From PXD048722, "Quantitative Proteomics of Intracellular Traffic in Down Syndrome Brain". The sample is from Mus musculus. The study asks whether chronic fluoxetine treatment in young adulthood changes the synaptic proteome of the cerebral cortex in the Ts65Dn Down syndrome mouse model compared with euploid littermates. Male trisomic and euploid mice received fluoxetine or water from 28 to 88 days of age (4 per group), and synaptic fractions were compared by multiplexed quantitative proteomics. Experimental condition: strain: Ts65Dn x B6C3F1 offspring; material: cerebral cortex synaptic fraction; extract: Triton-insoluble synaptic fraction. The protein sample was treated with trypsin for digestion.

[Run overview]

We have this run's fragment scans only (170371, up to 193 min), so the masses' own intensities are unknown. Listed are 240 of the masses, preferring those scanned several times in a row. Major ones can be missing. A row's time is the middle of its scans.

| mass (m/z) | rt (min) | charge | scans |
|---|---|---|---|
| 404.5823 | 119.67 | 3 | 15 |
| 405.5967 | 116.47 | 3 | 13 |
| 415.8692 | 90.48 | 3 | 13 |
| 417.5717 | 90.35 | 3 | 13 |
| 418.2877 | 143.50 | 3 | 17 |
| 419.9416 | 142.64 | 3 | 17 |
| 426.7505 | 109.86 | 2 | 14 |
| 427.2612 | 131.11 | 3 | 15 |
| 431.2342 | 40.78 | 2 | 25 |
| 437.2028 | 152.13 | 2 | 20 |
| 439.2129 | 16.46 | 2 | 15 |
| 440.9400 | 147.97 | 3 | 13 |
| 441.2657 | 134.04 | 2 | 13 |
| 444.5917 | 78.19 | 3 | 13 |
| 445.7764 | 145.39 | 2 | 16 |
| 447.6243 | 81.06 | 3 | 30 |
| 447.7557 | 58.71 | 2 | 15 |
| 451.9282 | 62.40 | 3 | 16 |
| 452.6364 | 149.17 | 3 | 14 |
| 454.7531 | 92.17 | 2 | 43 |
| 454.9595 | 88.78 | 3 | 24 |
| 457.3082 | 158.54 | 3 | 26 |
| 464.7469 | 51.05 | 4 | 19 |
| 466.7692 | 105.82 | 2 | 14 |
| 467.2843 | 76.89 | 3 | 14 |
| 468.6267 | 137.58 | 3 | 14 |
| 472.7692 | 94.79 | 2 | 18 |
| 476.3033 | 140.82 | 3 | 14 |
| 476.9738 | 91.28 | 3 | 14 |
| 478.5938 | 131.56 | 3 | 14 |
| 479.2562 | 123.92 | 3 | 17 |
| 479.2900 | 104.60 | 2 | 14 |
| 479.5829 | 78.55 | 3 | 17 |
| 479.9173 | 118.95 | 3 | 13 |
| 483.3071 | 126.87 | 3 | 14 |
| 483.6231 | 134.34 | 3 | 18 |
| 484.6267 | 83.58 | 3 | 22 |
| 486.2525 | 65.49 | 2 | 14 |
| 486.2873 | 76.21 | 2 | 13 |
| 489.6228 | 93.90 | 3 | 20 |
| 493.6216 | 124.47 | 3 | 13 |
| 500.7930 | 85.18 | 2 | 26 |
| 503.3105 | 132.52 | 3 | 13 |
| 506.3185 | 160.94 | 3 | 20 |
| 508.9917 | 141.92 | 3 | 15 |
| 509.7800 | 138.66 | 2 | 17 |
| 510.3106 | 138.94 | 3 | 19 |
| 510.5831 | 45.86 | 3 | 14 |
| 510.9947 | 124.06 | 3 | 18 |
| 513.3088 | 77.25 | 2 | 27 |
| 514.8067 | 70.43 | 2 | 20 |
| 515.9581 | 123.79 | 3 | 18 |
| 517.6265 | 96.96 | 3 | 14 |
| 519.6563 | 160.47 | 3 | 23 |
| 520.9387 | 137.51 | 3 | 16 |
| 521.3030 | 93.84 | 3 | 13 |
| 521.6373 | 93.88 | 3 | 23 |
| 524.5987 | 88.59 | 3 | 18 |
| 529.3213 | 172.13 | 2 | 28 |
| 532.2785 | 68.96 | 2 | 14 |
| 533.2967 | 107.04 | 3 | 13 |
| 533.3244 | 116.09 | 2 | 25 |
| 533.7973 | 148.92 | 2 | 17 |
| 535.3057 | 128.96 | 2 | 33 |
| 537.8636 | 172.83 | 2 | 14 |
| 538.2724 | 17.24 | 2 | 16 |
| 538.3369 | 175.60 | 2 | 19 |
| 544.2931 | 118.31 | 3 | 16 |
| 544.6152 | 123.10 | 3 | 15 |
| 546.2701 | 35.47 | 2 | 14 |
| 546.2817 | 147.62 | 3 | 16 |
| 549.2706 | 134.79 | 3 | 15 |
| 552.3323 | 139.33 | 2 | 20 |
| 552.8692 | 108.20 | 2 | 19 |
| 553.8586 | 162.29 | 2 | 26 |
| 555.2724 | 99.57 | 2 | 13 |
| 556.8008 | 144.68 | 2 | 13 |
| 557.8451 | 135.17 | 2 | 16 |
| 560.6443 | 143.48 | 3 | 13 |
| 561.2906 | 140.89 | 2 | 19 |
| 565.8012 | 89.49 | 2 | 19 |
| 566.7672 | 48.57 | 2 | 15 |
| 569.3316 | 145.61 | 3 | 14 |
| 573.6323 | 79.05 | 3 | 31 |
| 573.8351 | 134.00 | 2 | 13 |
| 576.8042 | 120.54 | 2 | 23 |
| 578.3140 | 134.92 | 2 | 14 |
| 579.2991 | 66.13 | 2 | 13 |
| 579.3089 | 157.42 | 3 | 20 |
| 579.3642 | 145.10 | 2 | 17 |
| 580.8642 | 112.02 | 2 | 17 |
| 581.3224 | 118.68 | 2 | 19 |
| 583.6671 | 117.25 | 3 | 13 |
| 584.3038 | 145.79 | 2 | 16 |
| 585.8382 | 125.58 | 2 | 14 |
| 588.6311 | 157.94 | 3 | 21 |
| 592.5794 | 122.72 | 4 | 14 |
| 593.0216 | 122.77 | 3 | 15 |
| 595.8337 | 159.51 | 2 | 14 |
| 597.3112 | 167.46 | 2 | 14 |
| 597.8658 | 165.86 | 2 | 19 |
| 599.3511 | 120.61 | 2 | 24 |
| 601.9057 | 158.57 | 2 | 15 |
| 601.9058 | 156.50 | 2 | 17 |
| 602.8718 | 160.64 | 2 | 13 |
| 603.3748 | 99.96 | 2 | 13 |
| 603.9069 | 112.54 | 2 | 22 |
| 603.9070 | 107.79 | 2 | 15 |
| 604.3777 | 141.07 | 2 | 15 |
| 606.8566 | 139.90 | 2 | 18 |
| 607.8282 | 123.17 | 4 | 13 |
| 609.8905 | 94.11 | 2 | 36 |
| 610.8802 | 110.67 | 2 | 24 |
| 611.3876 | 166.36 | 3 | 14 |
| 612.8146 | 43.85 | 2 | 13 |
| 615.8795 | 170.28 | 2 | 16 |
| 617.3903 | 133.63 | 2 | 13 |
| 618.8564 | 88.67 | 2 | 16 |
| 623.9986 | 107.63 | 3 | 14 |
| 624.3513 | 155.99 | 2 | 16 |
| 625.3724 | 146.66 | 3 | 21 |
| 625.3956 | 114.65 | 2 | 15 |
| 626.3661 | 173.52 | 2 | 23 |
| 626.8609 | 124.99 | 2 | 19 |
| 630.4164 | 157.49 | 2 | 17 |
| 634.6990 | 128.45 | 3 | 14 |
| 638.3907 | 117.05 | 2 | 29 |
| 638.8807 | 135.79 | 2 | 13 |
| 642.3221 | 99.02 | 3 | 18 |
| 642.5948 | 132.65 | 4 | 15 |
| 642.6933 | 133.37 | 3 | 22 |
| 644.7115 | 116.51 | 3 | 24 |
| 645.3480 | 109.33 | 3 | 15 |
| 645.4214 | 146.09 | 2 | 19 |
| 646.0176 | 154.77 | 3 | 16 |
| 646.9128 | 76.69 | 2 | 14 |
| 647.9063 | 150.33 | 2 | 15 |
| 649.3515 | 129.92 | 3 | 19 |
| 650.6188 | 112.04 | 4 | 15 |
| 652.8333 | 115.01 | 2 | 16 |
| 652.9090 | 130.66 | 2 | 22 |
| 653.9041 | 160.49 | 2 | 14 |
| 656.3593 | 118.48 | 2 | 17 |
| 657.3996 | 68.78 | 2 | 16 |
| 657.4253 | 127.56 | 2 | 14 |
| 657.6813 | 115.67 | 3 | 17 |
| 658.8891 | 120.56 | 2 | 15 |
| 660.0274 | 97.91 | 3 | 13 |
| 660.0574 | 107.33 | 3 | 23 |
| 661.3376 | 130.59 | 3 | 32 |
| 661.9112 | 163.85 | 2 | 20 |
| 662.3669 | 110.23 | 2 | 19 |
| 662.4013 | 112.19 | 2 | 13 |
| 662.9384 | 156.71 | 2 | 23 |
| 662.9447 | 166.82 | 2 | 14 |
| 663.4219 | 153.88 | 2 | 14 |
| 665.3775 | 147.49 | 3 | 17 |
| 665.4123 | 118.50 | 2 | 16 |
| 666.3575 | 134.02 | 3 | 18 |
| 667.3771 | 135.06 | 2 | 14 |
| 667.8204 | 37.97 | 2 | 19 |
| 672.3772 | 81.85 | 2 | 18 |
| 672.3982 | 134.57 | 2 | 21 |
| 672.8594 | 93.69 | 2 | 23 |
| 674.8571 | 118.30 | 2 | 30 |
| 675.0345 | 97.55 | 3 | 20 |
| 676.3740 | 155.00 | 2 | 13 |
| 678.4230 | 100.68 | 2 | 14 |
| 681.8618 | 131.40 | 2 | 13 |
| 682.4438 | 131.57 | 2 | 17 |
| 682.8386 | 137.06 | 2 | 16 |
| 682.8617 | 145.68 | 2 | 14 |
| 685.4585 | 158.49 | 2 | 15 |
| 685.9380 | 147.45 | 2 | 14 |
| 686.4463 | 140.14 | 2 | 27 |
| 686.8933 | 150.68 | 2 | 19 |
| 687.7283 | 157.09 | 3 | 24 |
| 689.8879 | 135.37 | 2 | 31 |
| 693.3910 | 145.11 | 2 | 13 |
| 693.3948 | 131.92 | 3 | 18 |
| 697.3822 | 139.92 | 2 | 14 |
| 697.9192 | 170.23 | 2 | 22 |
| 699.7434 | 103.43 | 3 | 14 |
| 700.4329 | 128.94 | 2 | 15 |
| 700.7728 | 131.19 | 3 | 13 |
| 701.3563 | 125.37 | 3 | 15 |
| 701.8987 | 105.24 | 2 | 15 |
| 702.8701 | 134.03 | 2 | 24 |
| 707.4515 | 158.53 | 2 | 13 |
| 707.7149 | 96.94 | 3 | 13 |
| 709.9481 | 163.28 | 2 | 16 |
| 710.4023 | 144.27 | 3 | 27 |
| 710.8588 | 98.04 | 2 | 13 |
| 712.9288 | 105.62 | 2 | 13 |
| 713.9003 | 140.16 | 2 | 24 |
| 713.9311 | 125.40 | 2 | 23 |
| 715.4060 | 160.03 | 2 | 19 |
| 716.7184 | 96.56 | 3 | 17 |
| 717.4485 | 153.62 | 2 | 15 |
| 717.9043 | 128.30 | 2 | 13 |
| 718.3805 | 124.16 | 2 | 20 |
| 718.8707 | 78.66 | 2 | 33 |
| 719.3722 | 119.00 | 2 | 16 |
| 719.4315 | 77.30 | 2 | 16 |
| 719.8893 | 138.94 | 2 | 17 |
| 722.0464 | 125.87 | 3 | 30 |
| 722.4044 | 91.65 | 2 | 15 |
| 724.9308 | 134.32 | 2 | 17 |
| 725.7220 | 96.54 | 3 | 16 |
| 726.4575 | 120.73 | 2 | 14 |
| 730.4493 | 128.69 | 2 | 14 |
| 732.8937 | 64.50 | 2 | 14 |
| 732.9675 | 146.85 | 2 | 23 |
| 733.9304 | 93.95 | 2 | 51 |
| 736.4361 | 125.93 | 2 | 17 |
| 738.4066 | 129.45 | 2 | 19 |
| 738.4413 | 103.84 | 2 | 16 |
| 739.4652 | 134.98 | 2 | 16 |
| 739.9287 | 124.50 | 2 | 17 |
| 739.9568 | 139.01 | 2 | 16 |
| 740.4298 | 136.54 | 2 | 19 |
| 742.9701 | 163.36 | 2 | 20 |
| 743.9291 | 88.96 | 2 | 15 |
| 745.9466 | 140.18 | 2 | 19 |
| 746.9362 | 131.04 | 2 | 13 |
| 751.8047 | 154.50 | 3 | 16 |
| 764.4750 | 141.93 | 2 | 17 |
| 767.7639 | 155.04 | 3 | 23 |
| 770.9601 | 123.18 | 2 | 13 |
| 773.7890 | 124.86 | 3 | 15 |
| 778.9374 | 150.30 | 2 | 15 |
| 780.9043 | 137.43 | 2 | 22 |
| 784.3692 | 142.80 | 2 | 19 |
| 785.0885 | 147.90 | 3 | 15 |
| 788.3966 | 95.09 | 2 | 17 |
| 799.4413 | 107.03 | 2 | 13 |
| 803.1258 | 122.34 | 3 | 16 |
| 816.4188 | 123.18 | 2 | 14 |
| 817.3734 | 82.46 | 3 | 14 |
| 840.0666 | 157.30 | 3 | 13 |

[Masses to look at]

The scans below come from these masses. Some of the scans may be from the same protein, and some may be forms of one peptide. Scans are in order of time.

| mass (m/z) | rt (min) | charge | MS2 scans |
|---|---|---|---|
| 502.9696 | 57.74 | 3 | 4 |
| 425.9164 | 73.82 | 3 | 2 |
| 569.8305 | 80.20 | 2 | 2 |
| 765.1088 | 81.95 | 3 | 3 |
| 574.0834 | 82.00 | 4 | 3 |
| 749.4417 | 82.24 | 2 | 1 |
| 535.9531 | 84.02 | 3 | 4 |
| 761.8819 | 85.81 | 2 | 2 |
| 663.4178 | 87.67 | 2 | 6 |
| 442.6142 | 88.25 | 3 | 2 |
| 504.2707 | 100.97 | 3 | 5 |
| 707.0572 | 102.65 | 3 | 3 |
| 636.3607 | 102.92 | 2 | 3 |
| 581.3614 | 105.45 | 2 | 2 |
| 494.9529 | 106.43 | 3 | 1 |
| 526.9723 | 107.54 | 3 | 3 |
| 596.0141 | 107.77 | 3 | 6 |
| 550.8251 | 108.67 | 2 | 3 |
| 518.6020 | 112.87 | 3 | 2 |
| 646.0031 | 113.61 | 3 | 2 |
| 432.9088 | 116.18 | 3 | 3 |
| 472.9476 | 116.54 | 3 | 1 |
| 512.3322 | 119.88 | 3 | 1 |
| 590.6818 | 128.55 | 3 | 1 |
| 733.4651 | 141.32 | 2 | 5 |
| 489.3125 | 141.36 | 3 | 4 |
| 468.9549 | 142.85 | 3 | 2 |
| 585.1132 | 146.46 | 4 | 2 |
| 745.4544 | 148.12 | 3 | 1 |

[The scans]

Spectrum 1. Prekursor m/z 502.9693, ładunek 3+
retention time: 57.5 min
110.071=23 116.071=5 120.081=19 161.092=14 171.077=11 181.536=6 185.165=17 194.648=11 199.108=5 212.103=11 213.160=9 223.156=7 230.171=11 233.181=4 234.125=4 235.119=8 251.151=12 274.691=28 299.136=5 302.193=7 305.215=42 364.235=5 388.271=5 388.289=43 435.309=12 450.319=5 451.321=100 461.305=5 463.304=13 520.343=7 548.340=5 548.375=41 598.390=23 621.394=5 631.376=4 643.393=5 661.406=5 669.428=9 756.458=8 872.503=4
Top hit: VILHPTPNSPK(tmtpro) (99%)
Protein: Calcium-dependent secretion activator 1 (Cadps, Q80TJ1)
Assignments: y1 at 451.321; cleaved tag at 305.215; y2 at 548.375; y2 2+ at 274.691; imm(H) at 110.071; a2 at 185.165; b4 at 463.304; a4 at 435.309; LH internal at 251.151; PN internal at 212.103; b2 at 213.160; HP internal at 235.119; LH-CO internal at 223.156; PNS internal at 299.136; ILH internal at 364.235; b6 at 661.406; b6-H2O at 643.393; PT internal at 199.108; b8 at 872.503

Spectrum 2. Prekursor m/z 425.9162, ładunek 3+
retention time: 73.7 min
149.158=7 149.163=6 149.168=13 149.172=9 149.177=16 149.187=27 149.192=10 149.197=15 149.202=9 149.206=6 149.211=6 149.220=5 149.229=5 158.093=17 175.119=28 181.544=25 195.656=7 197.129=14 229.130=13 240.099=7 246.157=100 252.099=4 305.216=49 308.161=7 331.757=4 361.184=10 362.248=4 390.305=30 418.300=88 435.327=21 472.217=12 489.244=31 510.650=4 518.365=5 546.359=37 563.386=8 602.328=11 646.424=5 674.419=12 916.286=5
Top hit: (tmtpro)-LQQIQDAR (99%)
Protein: Protein rogdi homolog (Rogdi, Q3TDK6)
Assignments: y2 at 246.157; b1 at 418.300; cleaved tag at 305.216; b2 at 546.359; y4 at 489.244; a1 at 390.305; y1 at 175.119; y1-NH3 at 158.093; y2-NH3 at 229.130; b3 at 674.419; y4-NH3 at 472.217; y5 at 602.328; y3 at 361.184; a3 at 646.424; a2 at 518.365

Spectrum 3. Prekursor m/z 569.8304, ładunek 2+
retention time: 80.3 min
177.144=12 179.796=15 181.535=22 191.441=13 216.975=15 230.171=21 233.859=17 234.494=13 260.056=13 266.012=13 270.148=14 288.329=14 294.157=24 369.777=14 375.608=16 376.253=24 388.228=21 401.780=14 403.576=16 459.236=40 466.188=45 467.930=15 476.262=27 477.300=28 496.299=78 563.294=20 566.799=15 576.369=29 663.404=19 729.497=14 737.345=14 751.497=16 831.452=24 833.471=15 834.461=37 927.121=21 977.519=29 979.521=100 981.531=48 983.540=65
Top hit: (tmtpro)-ATVSPGRF (95%)
Protein: Transmembrane protein 177 (Tmem177, Q8BPE4)
Assignments: y4-NH3 at 459.236; b3 at 576.369; b2 at 477.300; y4 at 476.262; b1 at 376.253; y5 at 563.294; b4 at 663.404

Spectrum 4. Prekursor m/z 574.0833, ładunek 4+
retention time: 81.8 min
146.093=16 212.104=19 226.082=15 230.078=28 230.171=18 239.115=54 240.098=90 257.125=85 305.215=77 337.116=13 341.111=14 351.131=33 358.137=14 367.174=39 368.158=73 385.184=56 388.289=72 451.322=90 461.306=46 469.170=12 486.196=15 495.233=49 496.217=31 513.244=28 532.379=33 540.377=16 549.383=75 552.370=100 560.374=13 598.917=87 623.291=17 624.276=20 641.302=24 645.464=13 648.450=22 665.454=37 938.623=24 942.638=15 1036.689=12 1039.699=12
Top hit: QQQQQQNDVVK(tmtpro)LTK(tmtpro) (99%)
Protein: Ras-related protein Rab-35 (Rab35, Q6PHN9)
Assignments: y2 at 552.370; y1 at 451.322; b2-NH3 at 240.098; y5 2+ at 598.917; b2 at 257.125; cleaved tag at 305.215; y4 2+ at 549.383; b3-NH3 at 368.158; b3 at 385.184; b2-H2O at 239.115; b4-H2O at 495.233; b3-H2O at 367.174; y3 at 665.454; VK(tmtpro) internal at 532.379; b4-NH3 at 496.217; ND internal at 230.078; b4 at 513.244; b5 at 641.302; y6 2+ at 648.450; b5-NH3 at 624.276; b5-H2O at 623.291; y4-H2O 2+ at 540.377; QQND internal at 486.196; QND internal at 358.137; VK(tmtpro)L internal at 645.464

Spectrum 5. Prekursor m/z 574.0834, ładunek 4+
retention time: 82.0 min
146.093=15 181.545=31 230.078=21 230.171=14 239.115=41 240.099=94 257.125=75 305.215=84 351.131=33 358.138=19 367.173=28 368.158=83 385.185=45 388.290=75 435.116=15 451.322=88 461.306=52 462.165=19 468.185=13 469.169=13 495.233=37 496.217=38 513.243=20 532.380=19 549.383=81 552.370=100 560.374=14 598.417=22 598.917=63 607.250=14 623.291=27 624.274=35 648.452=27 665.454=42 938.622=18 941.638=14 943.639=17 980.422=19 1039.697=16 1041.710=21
Same precursor as scan 4 and at about the same time. Recurring here: scan 4's b3, b4, y1, y2, y3, y4 2+, y5 2+ and y6 2+.
Top hit: QQQQQQNDVVK(tmtpro)LTK(tmtpro) (99%)
Protein: Ras-related protein Rab-35 (Rab35, Q6PHN9)
Assignments: y2 at 552.370; b2-NH3 at 240.099; y1 at 451.322; cleaved tag at 305.215; b3-NH3 at 368.158; y4 2+ at 549.383; b2 at 257.125; y5 2+ at 598.917; b3 at 385.185; y3 at 665.454; b2-H2O at 239.115; b4-NH3 at 496.217; b4-H2O at 495.233; b5-NH3 at 624.274; b3-H2O at 367.173; y6 2+ at 648.452; b5-H2O at 623.291; ND internal at 230.078; b4 at 513.243; VK(tmtpro) internal at 532.380; QND internal at 358.138; b8-H2O at 980.422

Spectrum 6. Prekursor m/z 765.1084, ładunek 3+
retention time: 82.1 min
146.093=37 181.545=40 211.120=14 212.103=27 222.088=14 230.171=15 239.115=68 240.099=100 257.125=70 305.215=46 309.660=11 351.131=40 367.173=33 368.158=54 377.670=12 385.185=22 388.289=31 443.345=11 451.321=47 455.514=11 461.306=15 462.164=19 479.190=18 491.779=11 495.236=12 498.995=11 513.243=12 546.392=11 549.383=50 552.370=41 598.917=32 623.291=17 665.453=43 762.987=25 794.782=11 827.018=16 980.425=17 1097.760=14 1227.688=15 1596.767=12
Same neutral mass as scan 4, at another charge and at about the same time. The peaks in common include scan 4's b2, b3, b4, y1, y2, y3, y4 2+ and y5 2+.
Top hit: QQQQQQNDVVK(tmtpro)LTK(tmtpro) (99%)
Protein: Ras-related protein Rab-35 (Rab35, Q6PHN9)
Assignments: b2-NH3 at 240.099; b2 at 257.125; b2-H2O at 239.115; b3-NH3 at 368.158; y4 2+ at 549.383; y1 at 451.321; cleaved tag at 305.215; y3 at 665.453; y2 at 552.370; b3-H2O at 367.173; y5 2+ at 598.917; y8 2+ at 762.987; b3 at 385.185; b5-H2O at 623.291; b8-H2O at 980.425; y9 2+ at 827.018; y4 at 1097.760; b4 at 513.243; b4-H2O at 495.236; K(tmtpro)L internal at 546.392

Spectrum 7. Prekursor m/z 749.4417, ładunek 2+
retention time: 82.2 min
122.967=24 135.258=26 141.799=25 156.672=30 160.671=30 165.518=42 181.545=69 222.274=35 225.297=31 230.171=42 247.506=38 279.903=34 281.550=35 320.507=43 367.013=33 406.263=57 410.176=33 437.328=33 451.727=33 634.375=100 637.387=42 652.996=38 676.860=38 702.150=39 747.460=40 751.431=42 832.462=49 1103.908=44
Top hit: (tmtpro)-TVEINGEK(tmtpro) (99%)
Protein: Ras-related protein Rab-35 (Rab35, Q6PHN9) (or a close relative)
Assignments: b3 at 634.375; b1 at 406.263; y4 at 751.431; y3 at 637.387; b4 at 747.460

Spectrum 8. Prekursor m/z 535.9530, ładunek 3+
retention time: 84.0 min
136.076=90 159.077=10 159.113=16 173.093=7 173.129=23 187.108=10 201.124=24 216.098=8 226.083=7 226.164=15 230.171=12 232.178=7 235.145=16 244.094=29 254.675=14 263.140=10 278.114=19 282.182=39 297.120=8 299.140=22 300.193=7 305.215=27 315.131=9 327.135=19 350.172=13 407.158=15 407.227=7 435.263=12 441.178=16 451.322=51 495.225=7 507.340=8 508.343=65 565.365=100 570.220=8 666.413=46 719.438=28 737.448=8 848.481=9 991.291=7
Top hit: none found

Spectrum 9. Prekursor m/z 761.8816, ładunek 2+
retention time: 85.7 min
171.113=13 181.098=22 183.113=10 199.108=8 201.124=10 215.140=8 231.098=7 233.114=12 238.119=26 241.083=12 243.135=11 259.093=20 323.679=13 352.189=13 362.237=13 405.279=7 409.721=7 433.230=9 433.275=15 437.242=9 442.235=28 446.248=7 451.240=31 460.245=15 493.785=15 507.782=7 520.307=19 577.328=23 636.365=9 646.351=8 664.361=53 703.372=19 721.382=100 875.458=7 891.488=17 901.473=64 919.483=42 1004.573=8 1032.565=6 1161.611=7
Top hit: (tmtpro)-GASGSGPTIEEVD (99%)
Protein: Heat shock 70 kDa protein 1A (Hspa1a, Q61696) (or a close relative)
Assignments: b6 at 721.382; b8-H2O at 901.473; b5 at 664.361; b8 at 919.483; b4 at 577.328; PT-H2O internal at 181.098; EE internal at 259.093; b3 at 520.307; b6-H2O at 703.372; a8 at 891.488; b2 at 433.275; PT-CO internal at 171.113; b1 at 362.237; y2 at 233.114; EE-H2O internal at 241.083; IE internal at 243.135; a5 at 636.365; b5-H2O at 646.351; PT internal at 199.108; TI internal at 215.140; a9 at 1004.573; EE-CO internal at 231.098; b10 at 1161.611; a2 at 405.279; b9 at 1032.565

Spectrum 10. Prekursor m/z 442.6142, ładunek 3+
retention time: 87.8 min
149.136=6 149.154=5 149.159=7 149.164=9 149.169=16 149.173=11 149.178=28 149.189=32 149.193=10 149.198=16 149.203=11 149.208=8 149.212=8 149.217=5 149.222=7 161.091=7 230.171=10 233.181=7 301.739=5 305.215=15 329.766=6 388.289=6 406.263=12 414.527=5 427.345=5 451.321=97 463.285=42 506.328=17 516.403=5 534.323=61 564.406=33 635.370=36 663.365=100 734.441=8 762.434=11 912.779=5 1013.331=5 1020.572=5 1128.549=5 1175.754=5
Top hit: (tmtpro)-TGAEVLK(tmtpro) (98%)
Protein: Protein rogdi homolog (Rogdi, Q3TDK6)
Assignments: b4 at 663.365; y1 at 451.321; b3 at 534.323; b2 at 463.285; a4 at 635.370; y2 at 564.406; a3 at 506.328; cleaved tag at 305.215; b1 at 406.263; b5 at 762.434; a5 at 734.441

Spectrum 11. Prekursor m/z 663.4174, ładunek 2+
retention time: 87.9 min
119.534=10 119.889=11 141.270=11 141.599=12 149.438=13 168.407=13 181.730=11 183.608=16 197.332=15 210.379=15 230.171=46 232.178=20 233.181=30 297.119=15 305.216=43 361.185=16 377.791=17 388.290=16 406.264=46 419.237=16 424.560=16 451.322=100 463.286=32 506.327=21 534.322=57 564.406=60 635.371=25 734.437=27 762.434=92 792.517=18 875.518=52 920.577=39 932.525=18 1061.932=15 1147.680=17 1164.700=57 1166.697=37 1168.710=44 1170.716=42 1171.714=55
The same neutral mass as scan 10, in a different charge state and at about the same time. Recurring here: scan 10's b1, b2, b3, b5, y1 and y2.
Top hit: (tmtpro)-TGAEVLK(tmtpro) (90%)
Protein: Protein rogdi homolog (Rogdi, Q3TDK6)
Assignments: y1 at 451.322; b5 at 762.434; y2 at 564.406; b3 at 534.322; b6 at 875.518; b1 at 406.264; cleaved tag at 305.216; y6 at 920.577; b2 at 463.286; a5 at 734.437; a3 at 506.327; y4 at 792.517

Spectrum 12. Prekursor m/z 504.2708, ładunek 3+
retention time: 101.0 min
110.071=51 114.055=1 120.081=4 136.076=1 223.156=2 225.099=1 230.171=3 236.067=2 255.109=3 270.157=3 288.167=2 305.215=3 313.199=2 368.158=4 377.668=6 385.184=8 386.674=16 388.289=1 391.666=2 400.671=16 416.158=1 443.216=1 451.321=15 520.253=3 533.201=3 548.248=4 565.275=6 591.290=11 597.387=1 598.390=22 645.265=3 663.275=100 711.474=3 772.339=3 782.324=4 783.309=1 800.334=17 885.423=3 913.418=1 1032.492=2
Top hit: (ac)-ARDYDHLFK(tmtpro) (99%)
Protein: Ras-related protein Rab-35 (Rab35, Q6PHN9)
Assignments: b5 at 663.275; imm(H) at 110.071; y2 at 598.390; b6 at 800.334; b6 2+ at 400.671; y1 at 451.321; b3 at 385.184; b4 at 548.248; imm(F) at 120.081; b6-H2O at 782.324; b3-NH3 at 368.158; y3 at 711.474; a6 at 772.339; cleaved tag at 305.215; b2 at 270.157; b5-H2O at 645.265; a4 at 520.253; a7 at 885.423; b6-H2O 2+ at 391.666; b1 at 114.055; b6-NH3 at 783.309; YDH internal at 416.158; imm(Y) at 136.076; b7 at 913.418

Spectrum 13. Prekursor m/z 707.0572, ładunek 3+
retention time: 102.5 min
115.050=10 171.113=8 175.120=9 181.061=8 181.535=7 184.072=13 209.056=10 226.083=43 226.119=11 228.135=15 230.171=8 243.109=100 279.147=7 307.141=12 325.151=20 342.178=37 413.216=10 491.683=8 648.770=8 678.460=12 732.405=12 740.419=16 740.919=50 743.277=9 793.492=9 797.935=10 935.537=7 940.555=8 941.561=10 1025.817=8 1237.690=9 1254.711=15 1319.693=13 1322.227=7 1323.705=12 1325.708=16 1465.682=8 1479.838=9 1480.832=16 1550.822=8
Top hit: NQVALNPQNTVFDAK(tmtpro)R (99%)
Protein: Heat shock 70 kDa protein 1A (Hspa1a, Q61696) (or a close relative)
Assignments: b2 at 243.109; b2-NH3 at 226.083; b3 at 342.178; b3-NH3 at 325.151; y10 2+ at 740.419; y10 isotope at 1480.832; QV internal at 228.135; y8 at 1254.711; y3 at 678.460; PQ internal at 226.119; b4 at 413.216; y10 at 1479.838; y4 at 793.492; y8-NH3 at 1237.690; y1 at 175.120; VA internal at 171.113; y5 at 940.555

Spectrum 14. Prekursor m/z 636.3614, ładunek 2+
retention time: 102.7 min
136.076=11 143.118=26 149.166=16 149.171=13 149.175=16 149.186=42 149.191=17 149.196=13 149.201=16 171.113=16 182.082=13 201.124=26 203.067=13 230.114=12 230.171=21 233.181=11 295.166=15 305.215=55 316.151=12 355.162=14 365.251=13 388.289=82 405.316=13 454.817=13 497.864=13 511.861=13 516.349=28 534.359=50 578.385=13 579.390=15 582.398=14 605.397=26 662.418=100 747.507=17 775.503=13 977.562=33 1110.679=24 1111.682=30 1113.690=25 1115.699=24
Top hit: K(tmtpro)TAGLSDLY (85%)
Protein: Tumor susceptibility gene 101 protein (Tsg101, Q61187)
Assignments: b4 at 662.418; cleaved tag at 305.215; b2 at 534.359; b7 at 977.562; b2-H2O at 516.349; b3 at 605.397; a5 at 747.507; y2 at 295.166; y1 at 182.082; b5 at 775.503; a1 at 405.316; TAG internal at 230.114; LSD internal at 316.151; imm(Y) at 136.076

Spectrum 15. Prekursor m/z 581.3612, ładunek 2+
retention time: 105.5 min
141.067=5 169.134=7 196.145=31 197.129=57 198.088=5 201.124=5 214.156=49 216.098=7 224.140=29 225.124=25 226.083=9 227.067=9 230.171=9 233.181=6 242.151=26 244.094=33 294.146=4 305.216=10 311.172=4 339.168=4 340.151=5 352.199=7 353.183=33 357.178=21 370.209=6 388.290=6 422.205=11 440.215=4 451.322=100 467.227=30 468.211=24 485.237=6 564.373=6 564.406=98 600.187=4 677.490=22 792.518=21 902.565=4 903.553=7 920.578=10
Top hit: QLQDILK(tmtpro) (99%)
Protein: Protein rogdi homolog (Rogdi, Q3TDK6)
Assignments: y1 at 451.322; y2 at 564.406; a2 at 214.156; QD internal at 244.094; b3-NH3 at 353.183; b4-H2O at 467.227; b2-H2O at 224.140; b2 at 242.151; b2-NH3 at 225.124; b4-NH3 at 468.211; y3 at 677.490; y4 at 792.518; LQD internal at 357.178; y5 at 920.578; cleaved tag at 305.216; QD-CO internal at 216.098; b3-H2O at 352.199; y5-NH3 at 903.553; b3 at 370.209; b4 at 485.237; y5-H2O at 902.565

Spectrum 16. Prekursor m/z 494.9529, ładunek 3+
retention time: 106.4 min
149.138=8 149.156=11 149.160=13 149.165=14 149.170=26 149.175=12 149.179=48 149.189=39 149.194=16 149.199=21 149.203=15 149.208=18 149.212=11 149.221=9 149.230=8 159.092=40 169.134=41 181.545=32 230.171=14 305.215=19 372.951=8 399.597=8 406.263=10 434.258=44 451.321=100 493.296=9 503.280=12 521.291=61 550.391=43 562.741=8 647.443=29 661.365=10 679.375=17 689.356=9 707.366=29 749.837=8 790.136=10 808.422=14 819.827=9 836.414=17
Top hit: (tmtpro)-ESWEPVK(tmtpro) (99%)
Protein: Calcium-dependent secretion activator 1 (Cadps, Q80TJ1)
Assignments: y1 at 451.321; b2 at 521.291; b1 at 434.258; y2 at 550.391; imm(W) at 159.092; y3 at 647.443; b3 at 707.366; cleaved tag at 305.215; b4 at 836.414; a3 at 679.375; a4 at 808.422; b2-H2O at 503.280; a1 at 406.263; a2 at 493.296; b3-H2O at 689.356

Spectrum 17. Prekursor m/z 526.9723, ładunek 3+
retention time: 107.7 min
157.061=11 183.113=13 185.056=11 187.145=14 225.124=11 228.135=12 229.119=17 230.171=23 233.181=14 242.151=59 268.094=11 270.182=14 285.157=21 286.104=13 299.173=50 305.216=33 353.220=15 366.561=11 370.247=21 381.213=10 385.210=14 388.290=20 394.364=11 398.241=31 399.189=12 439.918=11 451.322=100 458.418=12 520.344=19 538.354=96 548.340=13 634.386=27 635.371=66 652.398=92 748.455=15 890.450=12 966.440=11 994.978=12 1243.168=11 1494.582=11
Top hit: LQGVLDSTLNSK(tmtpro) (99%)
Protein: Calcium-dependent secretion activator 1 (Cadps, Q80TJ1)
Assignments: y1 at 451.322; y2 at 538.354; y3 at 652.398; y3-NH3 at 635.371; b2 at 242.151; b3 at 299.173; cleaved tag at 305.216; b4 at 398.241; y3-H2O at 634.386; a4 at 370.247; QGV internal at 285.157; y2-H2O at 520.344; LD internal at 229.119; y4-NH3 at 748.455; GVLD internal at 385.210; GVL internal at 270.182; LN internal at 228.135; b2-NH3 at 225.124; b4-NH3 at 381.213

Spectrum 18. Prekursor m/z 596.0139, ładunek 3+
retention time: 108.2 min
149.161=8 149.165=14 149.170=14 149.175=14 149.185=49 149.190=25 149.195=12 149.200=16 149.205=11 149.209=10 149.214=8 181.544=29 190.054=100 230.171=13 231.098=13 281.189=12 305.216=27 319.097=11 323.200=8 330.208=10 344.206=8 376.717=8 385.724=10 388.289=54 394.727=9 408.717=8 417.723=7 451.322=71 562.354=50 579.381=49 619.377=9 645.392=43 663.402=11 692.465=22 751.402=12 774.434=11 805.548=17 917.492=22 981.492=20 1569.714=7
Top hit: (ac)-M(ox)EK(tmtpro)TELIQK(tmtpro) (99%)
Protein: 14-3-3 protein theta (Ywhaq, P68254)
Assignments: b1 at 190.054; y1 at 451.322; y2-NH3 at 562.354; y2 at 579.381; EK(tmtpro)T-H2O internal at 645.392; cleaved tag at 305.216; b5-CH4SO at 917.492; y3 at 692.465; b5 at 981.492; y4 at 805.548; TE internal at 231.098; b3 at 751.402; b2 at 319.097; EK(tmtpro)T internal at 663.402; b4-H2O 2+ at 417.723

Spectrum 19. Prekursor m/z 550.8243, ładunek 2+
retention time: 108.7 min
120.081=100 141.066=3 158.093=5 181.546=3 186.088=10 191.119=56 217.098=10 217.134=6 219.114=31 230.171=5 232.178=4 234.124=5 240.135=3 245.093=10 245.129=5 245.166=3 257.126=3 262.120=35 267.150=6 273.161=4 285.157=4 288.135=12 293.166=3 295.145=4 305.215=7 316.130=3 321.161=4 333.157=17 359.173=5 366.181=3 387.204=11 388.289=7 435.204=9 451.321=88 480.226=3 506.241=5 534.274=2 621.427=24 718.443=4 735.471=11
Top hit: AFFNAVK(tmtpro) (90%)
Protein: Calcium-dependent secretion activator 1 (Cadps, Q80TJ1)
Assignments: imm(F) at 120.081; y1 at 451.321; a2 at 191.119; FN internal at 262.120; b2 at 219.114; y3 at 621.427; FNA internal at 333.157; y4 at 735.471; NA internal at 186.088; cleaved tag at 305.215; FF-CO internal at 267.150; FN-CO internal at 234.124; NA-CO internal at 158.093; FF internal at 295.145; y4-NH3 at 718.443; NAV internal at 285.157; b3 at 366.181; b4 at 480.226

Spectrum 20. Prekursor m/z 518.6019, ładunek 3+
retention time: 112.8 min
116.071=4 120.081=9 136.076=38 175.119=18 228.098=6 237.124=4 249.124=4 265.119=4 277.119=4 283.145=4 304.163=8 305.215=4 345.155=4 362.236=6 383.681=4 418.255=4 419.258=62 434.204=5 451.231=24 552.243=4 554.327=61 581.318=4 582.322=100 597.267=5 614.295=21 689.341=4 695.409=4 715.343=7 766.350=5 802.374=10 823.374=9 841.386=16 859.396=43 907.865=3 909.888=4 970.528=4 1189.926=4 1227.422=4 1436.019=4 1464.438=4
Top hit: (tmtpro)-GGYIGSTYFER (99%)
Protein: NEDD8-conjugating enzyme Ubc12 (Ube2m, P61082)
Assignments: b3 at 582.322; b2 at 419.258; a3 at 554.327; y7 at 859.396; imm(Y) at 136.076; y3 at 451.231; y4 at 614.295; y1 at 175.119; y7-H2O at 841.386; y6 at 802.374; imm(F) at 120.081; y2 at 304.163; y5 at 715.343; b1 at 362.236; y3-NH3 at 434.204; y4-NH3 at 597.267; FE internal at 277.119; TY internal at 265.119; FE-CO internal at 249.124; TY-CO internal at 237.124; b4 at 695.409; cleaved tag at 305.215

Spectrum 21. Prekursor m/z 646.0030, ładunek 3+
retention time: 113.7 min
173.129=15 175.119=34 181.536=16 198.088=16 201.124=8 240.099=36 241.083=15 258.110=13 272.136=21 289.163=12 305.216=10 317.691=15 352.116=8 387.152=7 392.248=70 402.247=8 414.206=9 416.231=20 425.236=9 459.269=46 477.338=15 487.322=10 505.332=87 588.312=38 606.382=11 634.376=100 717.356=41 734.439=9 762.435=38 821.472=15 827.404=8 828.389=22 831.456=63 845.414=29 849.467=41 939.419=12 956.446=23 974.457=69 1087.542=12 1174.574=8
Top hit: (tmtpro)-SIEQSIEQEEGLNR (99%)
Protein: Syntaxin-1A (Stx1a, O35526)
Assignments: b3 at 634.376; b2 at 505.332; b1 at 392.248; y8 at 974.457; b5-H2O at 831.456; y4 at 459.269; y6 at 717.356; b5 at 849.467; y5 at 588.312; b4 at 762.435; EQ-H2O internal at 240.099; y1 at 175.119; y7 at 845.414; y8-H2O at 956.446; y7-NH3 at 828.389; y2-NH3 at 272.136; a5 at 821.472; a2 at 477.338; SI-CO internal at 173.129; EQ internal at 258.110; y9 at 1087.542; y2 at 289.163; a3 at 606.382; b2-H2O at 487.322; cleaved tag at 305.216; a4 at 734.439; y7-H2O 2+ at 414.206; y3 at 402.247; y10 at 1174.574; y7-H2O at 827.404; SI internal at 201.124; EQE internal at 387.152

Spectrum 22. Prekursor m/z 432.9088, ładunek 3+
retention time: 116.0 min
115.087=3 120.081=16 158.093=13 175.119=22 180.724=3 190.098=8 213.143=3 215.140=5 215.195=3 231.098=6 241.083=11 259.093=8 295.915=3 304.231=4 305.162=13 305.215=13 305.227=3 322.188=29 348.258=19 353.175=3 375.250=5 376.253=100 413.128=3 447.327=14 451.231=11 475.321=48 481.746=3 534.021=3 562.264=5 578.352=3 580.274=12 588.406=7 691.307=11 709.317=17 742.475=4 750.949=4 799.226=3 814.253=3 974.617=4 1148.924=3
Top hit: (tmtpro)-AVLEEEFR (99%)
Protein: Protein rogdi homolog (Rogdi, Q3TDK6)
Assignments: b1 at 376.253; b2 at 475.321; y2 at 322.188; y1 at 175.119; a1 at 348.258; y5 at 709.317; imm(F) at 120.081; a2 at 447.327; y2-NH3 at 305.162; y1-NH3 at 158.093; cleaved tag at 305.215; y4 at 580.274; y3 at 451.231; EE-H2O internal at 241.083; y5-H2O at 691.307; EE internal at 259.093; b3 at 588.406; EE-CO internal at 231.098; y4-H2O at 562.264

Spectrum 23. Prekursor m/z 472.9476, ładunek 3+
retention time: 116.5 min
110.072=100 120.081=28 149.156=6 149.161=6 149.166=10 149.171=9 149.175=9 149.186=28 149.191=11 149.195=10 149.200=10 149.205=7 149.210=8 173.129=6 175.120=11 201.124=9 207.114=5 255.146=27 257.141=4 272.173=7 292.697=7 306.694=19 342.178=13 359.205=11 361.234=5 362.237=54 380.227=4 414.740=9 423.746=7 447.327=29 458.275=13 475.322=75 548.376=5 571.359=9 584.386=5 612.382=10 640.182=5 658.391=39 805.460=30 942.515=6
Top hit: (tmtpro)-GIHFSIVSPR (99%)
Protein: Mediator of RNA polymerase II transcription subunit 25 (Med25, Q8VCB2)
Assignments: imm(H) at 110.072; b2 at 475.322; b1 at 362.237; y6 at 658.391; y7 at 805.460; a2 at 447.327; imm(F) at 120.081; y2-NH3 at 255.146; b3 2+ at 306.694; y3-NH3 at 342.178; y4 at 458.275; y3 at 359.205; y1 at 175.120; b3 at 612.382; SI internal at 201.124; y5 at 571.359; b5-H2O 2+ at 414.740; y2 at 272.173; b5 2+ at 423.746; SI-CO internal at 173.129; y8 at 942.515; a3 at 584.386; b4 2+ at 380.227

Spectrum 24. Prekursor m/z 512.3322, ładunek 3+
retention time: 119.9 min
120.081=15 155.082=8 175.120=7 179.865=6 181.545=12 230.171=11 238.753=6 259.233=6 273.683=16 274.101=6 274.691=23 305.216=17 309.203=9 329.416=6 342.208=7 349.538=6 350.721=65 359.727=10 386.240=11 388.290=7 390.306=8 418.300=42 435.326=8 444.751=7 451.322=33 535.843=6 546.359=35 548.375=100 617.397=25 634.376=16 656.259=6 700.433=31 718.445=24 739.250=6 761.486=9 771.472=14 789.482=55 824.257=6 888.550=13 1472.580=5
Top hit: (tmtpro)-LQATAVVPK(tmtpro) (99%)
Protein: Amyloid beta precursor protein binding family B member 1 (Apbb1, Q9QXJ1)
Assignments: y2 at 548.375; b5 at 789.482; b1 at 418.300; b2 at 546.359; y1 at 451.322; b4-H2O at 700.433; b3 at 617.397; b4 at 718.445; y2 2+ at 274.691; cleaved tag at 305.216; b5-H2O at 771.472; b6 at 888.550; a5 at 761.486; a1 at 390.306

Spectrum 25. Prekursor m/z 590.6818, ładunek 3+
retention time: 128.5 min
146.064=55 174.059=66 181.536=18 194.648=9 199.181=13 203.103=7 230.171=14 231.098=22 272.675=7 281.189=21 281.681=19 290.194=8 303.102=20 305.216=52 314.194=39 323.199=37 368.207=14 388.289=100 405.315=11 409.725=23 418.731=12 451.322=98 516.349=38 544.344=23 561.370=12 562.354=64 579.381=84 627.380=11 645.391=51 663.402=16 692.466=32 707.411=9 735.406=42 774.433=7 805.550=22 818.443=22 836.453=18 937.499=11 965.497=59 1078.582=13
Relative to scan 18, this peptide measures about 16.00 Da lighter. Shared peaks include scan 18's y1, y2, y3 and y4. Shifted by that mass: that scan's b1 to 174.059, b2 to 303.102, b3 to 735.406, b5 to 965.497.
Top hit: (ac)-MEK(tmtpro)TELIQK(tmtpro) (99%)
Protein: 14-3-3 protein theta (Ywhaq, P68254)
Assignments: y1 at 451.322; y2 at 579.381; b1 at 174.059; y2-NH3 at 562.354; b5 at 965.497; a1 at 146.064; cleaved tag at 305.216; EK(tmtpro)T-H2O internal at 645.391; b3 at 735.406; y3 at 692.466; b4-H2O 2+ at 409.725; y4 at 805.550; b4-H2O at 818.443; TE internal at 231.098; b2 at 303.102; y2-NH3 2+ at 281.681; b4 at 836.453; EK(tmtpro)T internal at 663.402; b3 2+ at 368.207; b6 at 1078.582; b4 2+ at 418.731; y2-H2O at 561.370; a5 at 937.499; a3 at 707.411; y2 2+ at 290.194; TE-CO internal at 203.103

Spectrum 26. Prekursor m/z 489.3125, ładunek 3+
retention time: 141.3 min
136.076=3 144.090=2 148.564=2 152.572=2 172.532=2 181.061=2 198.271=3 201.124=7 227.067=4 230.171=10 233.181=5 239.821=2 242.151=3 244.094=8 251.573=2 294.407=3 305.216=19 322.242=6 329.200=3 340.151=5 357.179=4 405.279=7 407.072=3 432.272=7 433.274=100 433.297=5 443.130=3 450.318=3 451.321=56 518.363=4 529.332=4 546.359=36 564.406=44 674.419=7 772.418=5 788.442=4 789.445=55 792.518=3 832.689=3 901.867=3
Relative to scan 15, this peptide measures about 304.21 Da heavier. Recurring here: scan 15's y1, y2 and y4. Moved by the same mass: scan 15's b2 to 546.359, b3 to 674.419, b4 to 789.445.
Top hit: (tmtpro)-QLQDILK(tmtpro) (98%)
Protein: Protein rogdi homolog (Rogdi, Q3TDK6)
Assignments: b1 at 433.274; y1 at 451.321; b4 at 789.445; y2 at 564.406; b2 at 546.359; cleaved tag at 305.216; QD internal at 244.094; a1 at 405.279; b3 at 674.419; b4-NH3 at 772.418; LQD internal at 357.179; b2-NH3 at 529.332; a2 at 518.363; LQ internal at 242.151; y4 at 792.518

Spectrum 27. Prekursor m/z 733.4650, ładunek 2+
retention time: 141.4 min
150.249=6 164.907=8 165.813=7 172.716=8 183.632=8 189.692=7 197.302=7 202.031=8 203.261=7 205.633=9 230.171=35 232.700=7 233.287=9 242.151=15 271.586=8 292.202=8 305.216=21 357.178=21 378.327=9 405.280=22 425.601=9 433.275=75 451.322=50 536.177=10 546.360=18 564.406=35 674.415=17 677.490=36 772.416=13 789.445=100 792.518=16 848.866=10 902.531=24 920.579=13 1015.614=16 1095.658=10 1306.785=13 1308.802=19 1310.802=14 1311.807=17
The same neutral mass as scan 26, in a different charge state and at about the same time. Recurring here: that scan's b1, b2, b3, b4, y1, y2 and y4.
Top hit: (tmtpro)-QLQDILK(tmtpro) (98%)
Protein: Protein rogdi homolog (Rogdi, Q3TDK6)
Assignments: b4 at 789.445; b1 at 433.275; y1 at 451.322; y3 at 677.490; y2 at 564.406; b5 at 902.531; a1 at 405.280; cleaved tag at 305.216; LQD internal at 357.178; b2 at 546.360; b3 at 674.415; y4 at 792.518; b6 at 1015.614; LQ internal at 242.151; b4-NH3 at 772.416; y5 at 920.579

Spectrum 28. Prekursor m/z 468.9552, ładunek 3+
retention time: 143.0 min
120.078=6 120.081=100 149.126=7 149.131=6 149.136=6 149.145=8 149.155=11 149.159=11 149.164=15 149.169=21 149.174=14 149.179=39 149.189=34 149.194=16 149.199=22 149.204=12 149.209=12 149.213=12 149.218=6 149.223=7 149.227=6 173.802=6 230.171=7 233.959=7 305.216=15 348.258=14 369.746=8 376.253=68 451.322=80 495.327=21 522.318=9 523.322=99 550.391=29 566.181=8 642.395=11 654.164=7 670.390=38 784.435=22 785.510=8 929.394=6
Relative to scan 19, this peptide measures about 304.21 Da heavier. The peaks in common include that scan's y1. Shifted by that mass: that scan's b2 to 523.322, b3 to 670.390, b4 to 784.435.
Top hit: (tmtpro)-AFFNAVK(tmtpro) (99%)
Protein: Calcium-dependent secretion activator 1 (Cadps, Q80TJ1)
Assignments: imm(F) at 120.081; b2 at 523.322; y1 at 451.322; b1 at 376.253; b3 at 670.390; y2 at 550.391; b4 at 784.435; a2 at 495.327; cleaved tag at 305.216; a1 at 348.258; a3 at 642.395

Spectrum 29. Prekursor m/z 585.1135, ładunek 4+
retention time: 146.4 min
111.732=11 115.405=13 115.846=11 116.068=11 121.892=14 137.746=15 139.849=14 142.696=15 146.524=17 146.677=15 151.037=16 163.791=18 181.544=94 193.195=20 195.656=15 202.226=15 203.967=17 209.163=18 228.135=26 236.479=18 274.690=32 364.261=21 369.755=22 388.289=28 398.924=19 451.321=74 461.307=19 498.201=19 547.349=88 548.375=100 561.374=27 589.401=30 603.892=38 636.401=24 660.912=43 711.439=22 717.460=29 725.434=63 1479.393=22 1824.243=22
Top hit: (tmtpro)-IQK(tmtpro)DINELNLPK(tmtpro) (99%)
Protein: NEDD8-conjugating enzyme Ubc12 (Ube2m, P61082)
Assignments: y2 at 548.375; b4 2+ at 547.349; y1 at 451.321; b7 2+ at 725.434; b6 2+ at 660.912; b5 2+ at 603.892; y2 2+ at 274.690

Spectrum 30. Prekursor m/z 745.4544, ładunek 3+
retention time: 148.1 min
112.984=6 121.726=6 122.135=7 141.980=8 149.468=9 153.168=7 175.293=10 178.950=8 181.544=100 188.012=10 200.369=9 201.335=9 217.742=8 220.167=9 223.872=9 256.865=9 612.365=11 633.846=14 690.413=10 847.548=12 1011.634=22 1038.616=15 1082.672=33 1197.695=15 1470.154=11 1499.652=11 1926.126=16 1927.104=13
Top hit: (tmtpro)-QATK(tmtpro)DAGVIAGLNVLR (90%)
Protein: Heat shock 70 kDa protein 1A (Hspa1a, Q61696) (or a close relative)
Assignments: y11 at 1082.672; y10 at 1011.634; y12 at 1197.695; b6 2+ at 612.365; b8 2+ at 690.413

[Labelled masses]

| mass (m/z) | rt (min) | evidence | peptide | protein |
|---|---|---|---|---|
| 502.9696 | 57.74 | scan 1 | VILHPTPNSPK(tmtpro) | Cadps |
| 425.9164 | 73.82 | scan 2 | (tmtpro)-LQQIQDAR | Rogdi |
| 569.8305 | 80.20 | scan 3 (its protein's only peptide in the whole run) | (tmtpro)-ATVSPGRF | Tmem177 (rests on one peptide) |
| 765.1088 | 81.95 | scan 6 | QQQQQQNDVVK(tmtpro)LTK(tmtpro) | Rab35 |
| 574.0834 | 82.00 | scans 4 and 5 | QQQQQQNDVVK(tmtpro)LTK(tmtpro) | Rab35 |
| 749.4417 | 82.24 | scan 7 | (tmtpro)-TVEINGEK(tmtpro) | Rab35 (or a close relative) |
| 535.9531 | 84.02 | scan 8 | unknown | - |
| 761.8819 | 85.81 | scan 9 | (tmtpro)-GASGSGPTIEEVD | Hspa1a (or a close relative) |
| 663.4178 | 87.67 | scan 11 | (tmtpro)-TGAEVLK(tmtpro) | Rogdi |
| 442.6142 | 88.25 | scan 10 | (tmtpro)-TGAEVLK(tmtpro) | Rogdi |
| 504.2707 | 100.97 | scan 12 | (ac)-ARDYDHLFK(tmtpro) | Rab35 |
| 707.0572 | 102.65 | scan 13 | NQVALNPQNTVFDAK(tmtpro)R | Hspa1a (or a close relative) |
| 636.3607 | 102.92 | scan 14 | K(tmtpro)TAGLSDLY | Tsg101 |
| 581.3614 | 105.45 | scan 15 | QLQDILK(tmtpro) | Rogdi |
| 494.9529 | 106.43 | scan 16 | (tmtpro)-ESWEPVK(tmtpro) | Cadps |
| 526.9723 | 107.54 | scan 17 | LQGVLDSTLNSK(tmtpro) | Cadps |
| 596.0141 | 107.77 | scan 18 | (ac)-M(ox)EK(tmtpro)TELIQK(tmtpro) | Ywhaq |
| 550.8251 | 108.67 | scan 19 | AFFNAVK(tmtpro) | Cadps |
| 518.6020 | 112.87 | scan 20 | (tmtpro)-GGYIGSTYFER | Ube2m |
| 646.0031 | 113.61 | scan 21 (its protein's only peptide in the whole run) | (tmtpro)-SIEQSIEQEEGLNR | Stx1a (rests on one peptide) |
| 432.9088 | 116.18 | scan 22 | (tmtpro)-AVLEEEFR | Rogdi |
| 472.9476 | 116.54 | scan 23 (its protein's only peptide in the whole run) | (tmtpro)-GIHFSIVSPR | Med25 (rests on one peptide) |
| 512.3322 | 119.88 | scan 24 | (tmtpro)-LQATAVVPK(tmtpro) | Apbb1 |
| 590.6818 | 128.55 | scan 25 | (ac)-MEK(tmtpro)TELIQK(tmtpro) | Ywhaq |
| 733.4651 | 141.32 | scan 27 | (tmtpro)-QLQDILK(tmtpro) | Rogdi |
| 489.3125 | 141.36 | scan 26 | (tmtpro)-QLQDILK(tmtpro) | Rogdi |
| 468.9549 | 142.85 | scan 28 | (tmtpro)-AFFNAVK(tmtpro) | Cadps |
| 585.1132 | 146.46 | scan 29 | (tmtpro)-IQK(tmtpro)DINELNLPK(tmtpro) | Ube2m |
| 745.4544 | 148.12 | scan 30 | (tmtpro)-QATK(tmtpro)DAGVIAGLNVLR | Hspa1a (or a close relative) |

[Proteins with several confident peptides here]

- Scans 1, 16, 17, 19 and 28: 4 peptides of Calcium-dependent secretion activator 1 (Cadps, Q80TJ1). These scans cover residues 478-488, 589-595, 1005-1011 and 1304-1315 of its 1355 residues.
- Scans 2, 10, 11, 15, 22, 26 and 27: 4 peptides of Protein rogdi homolog (Rogdi, Q3TDK6). These scans cover residues 13-20, 33-39, 110-117 and 138-144 of its 287 residues.
- Scans 4, 5, 6, 7 and 12: 3 peptides of Ras-related protein Rab-35 (Rab35, Q6PHN9). These scans cover residues 2-10, 49-56 and 179-192 of its 201 residues. 1 of the peptides could also come from a close relative.
- Scans 9, 13 and 30: 3 peptides of Heat shock 70 kDa protein 1A (Hspa1a, Q61696). These scans cover residues 57-72, 156-171 and 629-641 of its 641 residues. Each could also come from a close relative.
- Scans 20 and 29: 2 peptides of NEDD8-conjugating enzyme Ubc12 (Ube2m, P61082). These scans cover residues 34-45 and 170-180 of its 183 residues.